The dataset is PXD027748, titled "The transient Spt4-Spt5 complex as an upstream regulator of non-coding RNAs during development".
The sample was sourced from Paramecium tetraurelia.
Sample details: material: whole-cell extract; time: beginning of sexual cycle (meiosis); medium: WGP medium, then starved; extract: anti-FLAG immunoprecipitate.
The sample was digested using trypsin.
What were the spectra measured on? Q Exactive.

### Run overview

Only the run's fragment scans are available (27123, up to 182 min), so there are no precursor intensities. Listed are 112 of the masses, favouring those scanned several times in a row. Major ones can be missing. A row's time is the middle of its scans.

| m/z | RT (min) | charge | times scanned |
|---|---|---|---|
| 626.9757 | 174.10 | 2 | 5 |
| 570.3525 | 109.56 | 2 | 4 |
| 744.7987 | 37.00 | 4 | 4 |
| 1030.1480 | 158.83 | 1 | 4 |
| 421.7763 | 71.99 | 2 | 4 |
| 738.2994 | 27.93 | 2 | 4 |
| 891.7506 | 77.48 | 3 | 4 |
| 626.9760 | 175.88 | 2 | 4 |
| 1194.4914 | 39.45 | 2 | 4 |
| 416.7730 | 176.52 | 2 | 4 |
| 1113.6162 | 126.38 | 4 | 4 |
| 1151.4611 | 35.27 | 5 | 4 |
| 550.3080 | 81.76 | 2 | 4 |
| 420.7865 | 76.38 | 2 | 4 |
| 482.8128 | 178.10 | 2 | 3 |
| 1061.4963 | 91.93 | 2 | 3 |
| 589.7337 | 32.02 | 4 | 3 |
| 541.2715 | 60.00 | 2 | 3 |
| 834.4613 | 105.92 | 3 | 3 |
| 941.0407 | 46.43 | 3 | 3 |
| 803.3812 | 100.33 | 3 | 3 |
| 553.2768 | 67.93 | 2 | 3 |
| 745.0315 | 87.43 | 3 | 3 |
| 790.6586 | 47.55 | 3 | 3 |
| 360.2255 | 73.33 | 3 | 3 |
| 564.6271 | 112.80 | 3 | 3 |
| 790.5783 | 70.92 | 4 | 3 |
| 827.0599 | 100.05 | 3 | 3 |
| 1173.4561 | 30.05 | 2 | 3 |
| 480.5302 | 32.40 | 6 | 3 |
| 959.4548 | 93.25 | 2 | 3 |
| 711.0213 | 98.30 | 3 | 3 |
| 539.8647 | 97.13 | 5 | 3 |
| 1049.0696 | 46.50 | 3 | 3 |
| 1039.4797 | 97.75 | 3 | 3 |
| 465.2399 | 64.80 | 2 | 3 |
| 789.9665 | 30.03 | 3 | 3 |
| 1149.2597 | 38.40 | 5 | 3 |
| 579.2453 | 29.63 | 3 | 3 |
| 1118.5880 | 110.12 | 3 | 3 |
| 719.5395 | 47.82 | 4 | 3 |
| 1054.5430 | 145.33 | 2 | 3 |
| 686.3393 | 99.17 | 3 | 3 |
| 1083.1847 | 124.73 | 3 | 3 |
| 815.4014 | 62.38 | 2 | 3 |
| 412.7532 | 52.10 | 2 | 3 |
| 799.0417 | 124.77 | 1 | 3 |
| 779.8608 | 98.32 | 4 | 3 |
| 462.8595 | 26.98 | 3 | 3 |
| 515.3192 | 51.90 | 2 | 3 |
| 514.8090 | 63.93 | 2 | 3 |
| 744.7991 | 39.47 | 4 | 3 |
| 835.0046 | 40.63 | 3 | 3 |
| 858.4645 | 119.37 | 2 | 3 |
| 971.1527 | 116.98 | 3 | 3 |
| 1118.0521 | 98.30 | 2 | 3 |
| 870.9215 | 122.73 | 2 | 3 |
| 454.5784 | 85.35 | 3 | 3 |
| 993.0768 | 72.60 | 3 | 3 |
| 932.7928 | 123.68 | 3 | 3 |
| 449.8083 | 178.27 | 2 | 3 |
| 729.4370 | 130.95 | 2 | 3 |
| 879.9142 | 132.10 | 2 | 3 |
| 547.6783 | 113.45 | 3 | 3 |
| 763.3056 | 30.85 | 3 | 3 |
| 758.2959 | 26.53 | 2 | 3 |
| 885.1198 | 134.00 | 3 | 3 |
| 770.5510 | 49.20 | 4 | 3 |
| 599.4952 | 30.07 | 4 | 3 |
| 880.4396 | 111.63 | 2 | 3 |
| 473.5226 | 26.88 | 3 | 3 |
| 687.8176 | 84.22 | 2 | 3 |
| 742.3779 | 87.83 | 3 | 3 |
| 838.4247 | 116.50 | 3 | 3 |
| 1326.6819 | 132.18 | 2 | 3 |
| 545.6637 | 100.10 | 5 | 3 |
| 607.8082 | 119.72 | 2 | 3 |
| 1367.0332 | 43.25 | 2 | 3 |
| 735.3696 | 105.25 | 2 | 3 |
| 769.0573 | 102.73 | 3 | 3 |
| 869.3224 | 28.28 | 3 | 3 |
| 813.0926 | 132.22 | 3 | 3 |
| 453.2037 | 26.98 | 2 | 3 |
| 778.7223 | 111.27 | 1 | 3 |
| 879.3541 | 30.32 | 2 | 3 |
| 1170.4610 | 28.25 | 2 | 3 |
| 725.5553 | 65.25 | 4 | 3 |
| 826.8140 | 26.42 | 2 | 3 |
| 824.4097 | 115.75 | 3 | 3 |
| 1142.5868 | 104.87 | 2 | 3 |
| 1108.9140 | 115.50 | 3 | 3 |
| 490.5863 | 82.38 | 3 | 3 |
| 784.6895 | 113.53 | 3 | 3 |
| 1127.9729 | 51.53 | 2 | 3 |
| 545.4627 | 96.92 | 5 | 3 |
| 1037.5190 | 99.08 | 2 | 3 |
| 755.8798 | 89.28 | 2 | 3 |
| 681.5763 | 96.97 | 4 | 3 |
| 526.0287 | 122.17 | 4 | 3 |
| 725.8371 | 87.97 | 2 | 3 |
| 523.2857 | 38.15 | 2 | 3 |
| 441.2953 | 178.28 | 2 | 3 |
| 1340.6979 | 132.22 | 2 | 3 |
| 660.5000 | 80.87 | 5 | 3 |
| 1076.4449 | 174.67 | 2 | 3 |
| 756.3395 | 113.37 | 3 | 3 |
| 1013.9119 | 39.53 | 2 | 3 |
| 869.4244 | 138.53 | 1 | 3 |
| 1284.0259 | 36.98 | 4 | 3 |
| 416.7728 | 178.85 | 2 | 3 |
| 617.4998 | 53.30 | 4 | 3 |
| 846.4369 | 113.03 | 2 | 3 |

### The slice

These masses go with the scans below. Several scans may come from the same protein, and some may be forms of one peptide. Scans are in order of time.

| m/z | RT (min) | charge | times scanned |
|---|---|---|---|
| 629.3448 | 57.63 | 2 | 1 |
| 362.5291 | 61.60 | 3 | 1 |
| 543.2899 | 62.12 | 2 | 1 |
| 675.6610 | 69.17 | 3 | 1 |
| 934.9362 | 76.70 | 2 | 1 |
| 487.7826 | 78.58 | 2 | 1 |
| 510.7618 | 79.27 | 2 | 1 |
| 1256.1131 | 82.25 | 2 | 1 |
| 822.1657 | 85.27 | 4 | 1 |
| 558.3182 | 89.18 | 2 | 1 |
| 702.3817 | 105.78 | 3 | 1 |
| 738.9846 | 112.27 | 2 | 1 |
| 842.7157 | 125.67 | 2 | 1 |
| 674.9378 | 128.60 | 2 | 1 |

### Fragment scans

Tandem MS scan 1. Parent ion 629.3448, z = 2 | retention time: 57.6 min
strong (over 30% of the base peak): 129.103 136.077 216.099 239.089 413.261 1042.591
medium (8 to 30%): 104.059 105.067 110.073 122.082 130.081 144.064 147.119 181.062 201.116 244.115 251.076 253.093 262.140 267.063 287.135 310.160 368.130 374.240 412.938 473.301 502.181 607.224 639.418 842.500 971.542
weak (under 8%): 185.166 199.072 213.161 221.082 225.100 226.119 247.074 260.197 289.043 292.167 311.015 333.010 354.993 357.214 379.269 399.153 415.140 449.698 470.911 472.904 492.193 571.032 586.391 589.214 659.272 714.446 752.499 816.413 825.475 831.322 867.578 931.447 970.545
Putative IDs: {"SQAEQQLVNLK": "99%"}
Protein: Importin N-terminal domain-containing protein (GSPATT00038383001, A0CHL4)
Peak labels: 129.103 [y(1)-H2O]; 199.072 [b(2)-NH3]; 216.099 [b(2)]; 260.197 [y(2)]; 287.135 [b(3)]; 357.214 [y(3)-NH3]; 374.240 [y(3)]; 399.153 [b(4)-NH3]; 473.301 [y(4)]; 586.391 [y(5)]; 714.446 [y(6)]; 825.475 [y(7)-NH3]; 842.500 [y(7)]; 971.542 [y(8)]; 1042.591 [y(9)]

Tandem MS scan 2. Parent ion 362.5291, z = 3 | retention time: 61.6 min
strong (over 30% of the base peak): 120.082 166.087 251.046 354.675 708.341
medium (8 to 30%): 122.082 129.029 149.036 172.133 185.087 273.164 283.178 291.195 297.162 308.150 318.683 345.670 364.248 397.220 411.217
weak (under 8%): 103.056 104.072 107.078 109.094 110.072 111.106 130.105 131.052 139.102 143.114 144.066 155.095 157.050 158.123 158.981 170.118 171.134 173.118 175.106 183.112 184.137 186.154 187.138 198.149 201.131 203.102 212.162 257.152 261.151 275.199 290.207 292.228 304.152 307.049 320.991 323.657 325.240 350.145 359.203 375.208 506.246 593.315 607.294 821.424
Putative IDs: {"TTRPHDLVF": "99%"}
Protein: 60S ribosomal protein L6 (GSPATT00009655001, A0CRC3)
Peak labels: 110.072 [imm(H)]; 120.082 [imm(F)]; 166.087 [y(1)]; 175.106 [a(2)]; 203.102 [b(2)]; 297.162 [b(5)^2]; 345.670 [b(6)-H2O^2]; 350.145 [int. PHD]; 354.675 [b(6)^2]; 359.203 [b(3)]; 411.217 [b(7)^2]; 506.246 [int. RPHD]; 593.315 [b(5)]; 708.341 [b(6)]; 821.424 [b(7)]

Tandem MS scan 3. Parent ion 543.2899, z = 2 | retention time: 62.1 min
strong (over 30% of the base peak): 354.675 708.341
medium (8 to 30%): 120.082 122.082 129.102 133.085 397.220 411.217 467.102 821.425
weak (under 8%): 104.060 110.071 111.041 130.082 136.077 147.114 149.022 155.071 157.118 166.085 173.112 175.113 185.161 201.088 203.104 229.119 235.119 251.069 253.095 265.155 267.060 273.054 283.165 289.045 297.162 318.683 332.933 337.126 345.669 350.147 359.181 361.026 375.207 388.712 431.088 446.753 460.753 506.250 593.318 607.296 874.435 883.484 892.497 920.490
The same neutral mass as scan 2, at another charge. The peaks in common include that scan's b(2), b(5), b(5)^2, b(6), b(6)^2, b(7), b(7)^2 and y(1).
Putative IDs: {"TTRPHDLVF": "98%"}
Protein: 60S ribosomal protein L6 (GSPATT00009655001, A0CRC3)
Peak labels: 110.071 [imm(H)]; 120.082 [imm(F)]; 166.085 [y(1)]; 203.104 [b(2)]; 229.119 [int. DL]; 235.119 [int. PH]; 253.095 [int. HD]; 265.155 [y(2)]; 297.162 [b(5)^2]; 345.669 [b(6)-H2O^2]; 350.147 [int. PHD]; 354.675 [b(6)^2]; 411.217 [b(7)^2]; 460.753 [b(8)^2]; 506.250 [int. RPHD]; 593.318 [b(5)]; 708.341 [b(6)]; 821.425 [b(7)]; 883.484 [y(7)]; 892.497 [a(8)]; 920.490 [b(8)]

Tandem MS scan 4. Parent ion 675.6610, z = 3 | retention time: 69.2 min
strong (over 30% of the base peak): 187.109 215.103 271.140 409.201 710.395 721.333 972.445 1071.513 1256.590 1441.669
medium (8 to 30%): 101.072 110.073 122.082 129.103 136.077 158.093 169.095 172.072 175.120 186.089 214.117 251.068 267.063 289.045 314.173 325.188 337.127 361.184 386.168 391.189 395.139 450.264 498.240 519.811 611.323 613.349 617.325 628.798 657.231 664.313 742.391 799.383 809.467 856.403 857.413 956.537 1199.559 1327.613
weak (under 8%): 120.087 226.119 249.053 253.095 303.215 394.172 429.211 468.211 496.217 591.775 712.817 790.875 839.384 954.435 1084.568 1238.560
Putative IDs: {"VDVNGVNAGQVDDEYFKR": "99%"}
Protein: 60S ribosomal protein L6 (GSPATT00009655001, A0CRC3)
Peak labels: 101.072 [imm(Q)]; 136.077 [imm(Y)]; 158.093 [y(1)-NH3]; 172.072 [int. NG]; 175.120 [y(1)]; 186.089 [int. NA]; 187.109 [a(2)]; 214.117 [int. VN]; 215.103 [b(2)]; 271.140 [int. VNG]; 303.215 [y(2)]; 314.173 [b(3)]; 386.168 [int. DVNG]; 429.211 [y(6)^2]; 468.211 [b(5)-NH3]; 591.775 [y(9)-NH3^2]; 613.349 [y(4)]; 628.798 [y(10)^2]; 664.313 [y(11)^2]; 712.817 [y(12)-NH3^2]; 721.333 [y(12)^2]; 742.391 [y(5)]; 790.875 [y(14)-NH3^2]; 799.383 [y(14)^2]; 856.403 [y(15)^2]; 857.413 [y(6)]; 954.435 [y(7)-H2O]; 972.445 [y(7)]; 1071.513 [y(8)]; 1199.559 [y(9)]; 1238.560 [y(10)-H2O]; 1256.590 [y(10)]; 1327.613 [y(11)]; 1441.669 [y(12)]

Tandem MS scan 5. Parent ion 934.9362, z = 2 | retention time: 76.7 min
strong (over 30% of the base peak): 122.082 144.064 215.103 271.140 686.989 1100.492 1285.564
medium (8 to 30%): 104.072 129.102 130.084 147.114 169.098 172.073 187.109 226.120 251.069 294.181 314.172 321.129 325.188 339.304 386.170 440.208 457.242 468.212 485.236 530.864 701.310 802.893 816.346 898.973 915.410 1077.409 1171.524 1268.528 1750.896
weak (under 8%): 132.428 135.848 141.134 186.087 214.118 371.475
Relative to scan 4, this peptide measures about 156.10 Da lighter. The peaks in common include that scan's b(2) and b(3). Shifted by that mass: that scan's y(2) to 147.114 (y(1) here), y(4) to 457.242 (y(3) here), y(6) to 701.310 (y(5) here), y(7) to 816.346 (y(6) here), y(8) to 915.410 (y(7) here).
Putative IDs: {"VDVNGVNAGQVDDEYFK": "99%"}
Protein: 60S ribosomal protein L6 (GSPATT00009655001, A0CRC3)
Peak labels: 129.102 [y(1)-H2O]; 130.084 [y(1)-NH3]; 147.114 [y(1)]; 172.073 [int. NG]; 186.087 [int. NA]; 187.109 [a(2)]; 214.118 [int. VN]; 215.103 [b(2)]; 271.140 [int. VNG]; 294.181 [y(2)]; 314.172 [b(3)]; 386.170 [int. DVNG]; 457.242 [y(3)]; 468.212 [b(5)-NH3]; 485.236 [b(5)]; 701.310 [y(5)]; 816.346 [y(6)]; 915.410 [y(7)]; 1100.492 [y(9)]; 1171.524 [y(10)]; 1268.528 [y(11)-NH3]; 1285.564 [y(11)]

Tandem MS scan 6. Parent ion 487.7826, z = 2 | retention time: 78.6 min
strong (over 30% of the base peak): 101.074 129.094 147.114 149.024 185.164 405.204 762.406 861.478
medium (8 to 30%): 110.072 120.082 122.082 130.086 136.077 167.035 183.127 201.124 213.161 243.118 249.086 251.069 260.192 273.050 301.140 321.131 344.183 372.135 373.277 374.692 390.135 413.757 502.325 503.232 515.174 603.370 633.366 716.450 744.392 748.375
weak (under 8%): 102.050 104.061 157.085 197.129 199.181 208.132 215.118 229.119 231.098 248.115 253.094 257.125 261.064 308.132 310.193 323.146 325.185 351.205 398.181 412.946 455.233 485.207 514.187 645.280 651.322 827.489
Putative IDs: {"IVEMELIK": "99%"}
Protein: Uncharacterized protein (GSPATT00014210001, A0D876)
Peak labels: 130.086 [y(1)-NH3]; 147.114 [y(1)]; 185.164 [a(2)]; 213.161 [b(2)]; 373.277 [y(3)]; 390.135 [int. EME]; 455.233 [b(4)-H2O]; 502.325 [y(4)]; 633.366 [y(5)]; 744.392 [y(6)-H2O]; 762.406 [y(6)]; 861.478 [y(7)]

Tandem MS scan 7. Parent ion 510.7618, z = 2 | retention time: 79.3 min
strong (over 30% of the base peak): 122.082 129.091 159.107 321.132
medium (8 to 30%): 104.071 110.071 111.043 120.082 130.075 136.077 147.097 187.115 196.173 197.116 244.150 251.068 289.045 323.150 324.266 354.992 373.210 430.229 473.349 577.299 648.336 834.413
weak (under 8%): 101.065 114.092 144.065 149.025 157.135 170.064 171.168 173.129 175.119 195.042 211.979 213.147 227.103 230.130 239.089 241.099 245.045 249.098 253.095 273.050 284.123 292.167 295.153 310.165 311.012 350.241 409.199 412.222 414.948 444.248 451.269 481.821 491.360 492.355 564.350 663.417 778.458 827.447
Putative IDs: {"SVWAFGPEK": "85%"}
Protein: Tr-type G domain-containing protein (GSPATT00032471001, A0BVQ2)
Peak labels: 120.082 [imm(F)]; 373.210 [y(3)]; 409.199 [y(7)-NH3^2]; 412.222 [y(4)-H2O]; 430.229 [y(4)]; 577.299 [y(5)]; 648.336 [y(6)]; 834.413 [y(7)]

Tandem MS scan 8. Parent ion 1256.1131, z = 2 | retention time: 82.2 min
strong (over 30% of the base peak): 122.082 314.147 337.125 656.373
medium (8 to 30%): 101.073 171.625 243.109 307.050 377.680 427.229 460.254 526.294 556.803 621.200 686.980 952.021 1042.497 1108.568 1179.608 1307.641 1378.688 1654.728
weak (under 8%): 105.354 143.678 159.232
Putative IDs: none found

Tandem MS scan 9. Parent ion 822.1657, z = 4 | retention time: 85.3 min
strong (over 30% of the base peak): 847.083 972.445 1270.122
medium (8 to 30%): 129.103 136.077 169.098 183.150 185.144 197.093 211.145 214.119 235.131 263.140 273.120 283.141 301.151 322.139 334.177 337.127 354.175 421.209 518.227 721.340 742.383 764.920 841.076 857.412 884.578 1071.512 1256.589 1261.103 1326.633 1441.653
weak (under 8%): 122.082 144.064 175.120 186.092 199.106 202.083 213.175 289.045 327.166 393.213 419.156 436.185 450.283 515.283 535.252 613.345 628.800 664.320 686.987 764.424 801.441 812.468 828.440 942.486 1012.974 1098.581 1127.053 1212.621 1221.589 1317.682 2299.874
Relative to scan 4, this peptide measures about 1260.67 Da heavier. Shared peaks include scan 4's y(6), y(7), y(8), y(10), y(10)^2, y(11)^2, y(12) and y(12)^2.
Putative IDs: {"VNSAYVIPTSTKVDVNGVNAGQVDDEYFKR": "99%"}
Protein: 60S ribosomal protein L6 (GSPATT00009655001, A0CRC3)
Peak labels: 136.077 [imm(Y)]; 175.120 [y(1)]; 183.150 [int. IP-CO]; 197.093 [b(2)-NH3]; 199.106 [int. PT]; 202.083 [int. NS]; 211.145 [int. IP]; 214.119 [b(2)]; 263.140 [int. YV]; 273.120 [int. NSA]; 283.141 [b(3)-H2O]; 301.151 [b(3)]; 322.139 [int. SAY]; 334.177 [int. AYV]; 354.175 [b(4)-H2O]; 421.209 [int. SAYV]; 436.185 [int. NSAY]; 450.283 [y(3)]; 515.283 [int. PTSTK]; 518.227 [b(5)-NH3]; 535.252 [b(5)]; 613.345 [y(4)]; 628.800 [y(10)^2]; 664.320 [y(11)^2]; 721.340 [y(12)^2]; 742.383 [y(5)]; 847.083 [y(23)^3]; 857.412 [y(6)]; 972.445 [y(7)]; 1012.974 [y(18)^2]; 1071.512 [y(8)]; 1221.589 [y(22)^2]; 1256.589 [y(10)]; 1261.103 [y(23)-H2O^2]; 1270.122 [y(23)^2]; 1317.682 [y(24)-H2O^2]; 1441.653 [y(12)]

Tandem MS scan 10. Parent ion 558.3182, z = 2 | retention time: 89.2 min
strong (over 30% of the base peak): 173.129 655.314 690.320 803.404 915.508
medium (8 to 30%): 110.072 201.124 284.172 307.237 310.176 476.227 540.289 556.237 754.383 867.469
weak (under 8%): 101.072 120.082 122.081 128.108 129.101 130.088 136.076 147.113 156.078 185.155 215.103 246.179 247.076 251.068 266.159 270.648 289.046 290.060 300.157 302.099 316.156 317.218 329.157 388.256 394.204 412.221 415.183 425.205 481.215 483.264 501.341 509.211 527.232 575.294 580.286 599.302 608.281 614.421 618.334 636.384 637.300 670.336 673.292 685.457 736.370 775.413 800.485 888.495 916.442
Putative IDs: {"SIDDALIAAVK": "99%"}
Protein: 60S ribosomal protein L6 (GSPATT00009655001, A0CRC3)
Peak labels: 129.101 [y(1)-H2O]; 130.088 [y(1)-NH3]; 147.113 [y(1)]; 173.129 [a(2)]; 201.124 [b(2)]; 246.179 [y(2)]; 300.157 [int. DAL]; 302.099 [int. DDA]; 316.156 [b(3)]; 317.218 [y(3)]; 388.256 [y(4)]; 415.183 [int. IDDA]; 501.341 [y(5)]; 614.421 [y(6)]; 685.457 [y(7)]; 800.485 [y(8)]; 915.508 [y(9)]
Another precursor seems to contribute: RGDFVDILVDGAQHK (3+, m/z 557.29): 284.172 [y(2)]; 329.157 [b(3)]; 476.227 [b(4)]; 483.264 [y(4)]; 540.289 [y(5)]; 575.294 [b(5)]; 655.314 [y(6)]; 690.320 [b(6)]; 754.383 [y(7)]; 803.404 [b(7)]; 867.469 [y(8)]

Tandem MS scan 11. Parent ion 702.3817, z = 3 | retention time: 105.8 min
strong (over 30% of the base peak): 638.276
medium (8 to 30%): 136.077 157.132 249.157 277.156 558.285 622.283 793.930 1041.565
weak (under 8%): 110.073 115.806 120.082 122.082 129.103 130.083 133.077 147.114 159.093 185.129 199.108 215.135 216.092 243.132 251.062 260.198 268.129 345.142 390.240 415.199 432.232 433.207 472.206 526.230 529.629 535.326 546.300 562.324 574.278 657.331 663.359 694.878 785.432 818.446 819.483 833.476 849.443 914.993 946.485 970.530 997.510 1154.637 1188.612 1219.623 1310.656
Putative IDs: {"IYIEPTSFIAHGLTSNTLK": "99%"}
Protein: AMP-dependent synthetase/ligase domain-containing protein (GSPATT00009128001, A0CPL9)
Peak labels: 110.073 [imm(H)]; 120.082 [imm(F)]; 129.103 [y(1)-H2O]; 136.077 [imm(Y)]; 147.114 [y(1)]; 249.157 [a(2)]; 260.198 [y(2)]; 277.156 [b(2)]; 390.240 [b(3)]; 433.207 [int. PTSF]; 562.324 [y(5)]; 663.359 [y(6)]; 694.878 [y(13)^2]; 785.432 [y(15)-NH3^2]; 793.930 [y(15)^2]; 833.476 [y(8)]; 849.443 [y(16)-H2O^2]; 914.993 [y(17)^2]; 970.530 [y(9)]; 1041.565 [y(10)]; 1154.637 [y(11)]

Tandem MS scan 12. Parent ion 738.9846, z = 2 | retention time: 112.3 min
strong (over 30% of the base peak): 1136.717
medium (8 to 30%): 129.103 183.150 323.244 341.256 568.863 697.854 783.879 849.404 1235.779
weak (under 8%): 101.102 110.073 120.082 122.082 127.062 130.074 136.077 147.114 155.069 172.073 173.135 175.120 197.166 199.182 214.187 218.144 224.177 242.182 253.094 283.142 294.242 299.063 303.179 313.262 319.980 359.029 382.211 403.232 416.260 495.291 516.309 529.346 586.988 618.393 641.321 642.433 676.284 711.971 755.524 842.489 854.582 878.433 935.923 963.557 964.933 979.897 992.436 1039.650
Putative IDs: {"KIVPGQVLILLAGR": "99%"}
Protein: 60S ribosomal protein L6 (GSPATT00009655001, A0CRC3)
Peak labels: 175.120 [y(1)]; 224.177 [b(2)-H2O]; 242.182 [b(2)]; 283.142 [int. PGQ]; 303.179 [y(3)]; 313.262 [a(3)]; 323.244 [b(3)-H2O]; 341.256 [b(3)]; 382.211 [int. VPGQ]; 416.260 [y(4)]; 495.291 [int. PGQVL]; 529.346 [y(5)]; 568.863 [y(11)^2]; 618.393 [y(12)^2]; 642.433 [y(6)]; 755.524 [y(7)]; 854.582 [y(8)]; 1039.650 [y(10)]; 1136.717 [y(11)]; 1235.779 [y(12)]

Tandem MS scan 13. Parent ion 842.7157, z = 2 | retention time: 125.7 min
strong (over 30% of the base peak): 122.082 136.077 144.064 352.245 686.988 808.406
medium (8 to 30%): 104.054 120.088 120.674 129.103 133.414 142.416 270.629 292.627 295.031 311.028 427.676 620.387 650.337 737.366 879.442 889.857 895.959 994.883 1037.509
Putative IDs: unidentified

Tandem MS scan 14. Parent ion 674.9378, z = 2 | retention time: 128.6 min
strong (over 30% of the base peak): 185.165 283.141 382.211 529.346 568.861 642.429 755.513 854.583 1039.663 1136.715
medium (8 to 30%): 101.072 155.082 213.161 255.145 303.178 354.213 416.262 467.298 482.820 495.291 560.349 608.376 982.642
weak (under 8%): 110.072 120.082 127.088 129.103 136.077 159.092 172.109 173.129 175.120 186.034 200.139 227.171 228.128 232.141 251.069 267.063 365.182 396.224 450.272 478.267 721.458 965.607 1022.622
Relative to scan 12, the neutral mass is about 128.09 Da lighter. Recurring here: that scan's y(4), y(5), y(6), y(7), y(8), y(10), y(11) and y(11)^2. Moved by the same mass: scan 12's b(3) to 213.161 (b(2) here).
Putative IDs: {"IVPGQVLILLAGR": "99%"}
Protein: 60S ribosomal protein L6 (GSPATT00009655001, A0CRC3)
Peak labels: 101.072 [imm(Q)]; 127.088 [int. PG-CO]; 155.082 [int. PG]; 175.120 [y(1)]; 185.165 [a(2)]; 213.161 [b(2)]; 232.141 [y(2)]; 283.141 [int. PGQ]; 303.178 [y(3)]; 382.211 [int. VPGQ]; 416.262 [y(4)]; 467.298 [a(5)]; 478.267 [b(5)-NH3]; 495.291 [b(5)]; 529.346 [y(5)]; 560.349 [y(11)-NH3^2]; 568.861 [y(11)^2]; 608.376 [int. PGQVLI]; 642.429 [y(6)]; 755.513 [y(7)]; 854.583 [y(8)]; 965.607 [y(9)-NH3]; 982.642 [y(9)]; 1039.663 [y(10)]; 1136.715 [y(11)]

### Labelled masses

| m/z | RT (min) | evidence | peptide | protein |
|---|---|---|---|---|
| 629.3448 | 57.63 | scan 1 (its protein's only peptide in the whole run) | SQAEQQLVNLK | Importin N-terminal domain-containing protein (A0CHL4) (rests on one peptide) |
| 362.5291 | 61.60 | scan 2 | TTRPHDLVF | 60S ribosomal protein L6 (A0CRC3) |
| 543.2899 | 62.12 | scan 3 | TTRPHDLVF | 60S ribosomal protein L6 (A0CRC3) |
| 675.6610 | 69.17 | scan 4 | VDVNGVNAGQVDDEYFKR | 60S ribosomal protein L6 (A0CRC3) |
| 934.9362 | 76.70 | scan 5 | VDVNGVNAGQVDDEYFK | 60S ribosomal protein L6 (A0CRC3) |
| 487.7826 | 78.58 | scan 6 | IVEMELIK | Uncharacterized protein (A0D876) |
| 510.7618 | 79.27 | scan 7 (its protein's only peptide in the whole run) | SVWAFGPEK | Tr-type G domain-containing protein (A0BVQ2) (rests on one peptide) |
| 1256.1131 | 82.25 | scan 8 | unknown | - |
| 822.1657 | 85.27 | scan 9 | VNSAYVIPTSTKVDVNGVNAGQVDDEYFKR | 60S ribosomal protein L6 (A0CRC3) |
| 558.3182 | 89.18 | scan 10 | SIDDALIAAVK | 60S ribosomal protein L6 (A0CRC3) |
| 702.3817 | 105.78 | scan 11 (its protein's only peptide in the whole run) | IYIEPTSFIAHGLTSNTLK | AMP-dependent synthetase/ligase domain-containing protein (A0CPL9) (rests on one peptide) |
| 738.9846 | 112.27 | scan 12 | KIVPGQVLILLAGR | 60S ribosomal protein L6 (A0CRC3) |
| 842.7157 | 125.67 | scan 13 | unknown | - |
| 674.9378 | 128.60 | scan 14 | IVPGQVLILLAGR | 60S ribosomal protein L6 (A0CRC3) |

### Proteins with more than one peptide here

- Scans 2, 3, 4, 5, 9, 10, 12 and 14: 7 peptides of 60S ribosomal protein L6 (GSPATT00009655001, A0CRC3). These scans cover residues 37-50, 83-112, 152-162 and 180-188 of its 188 residues.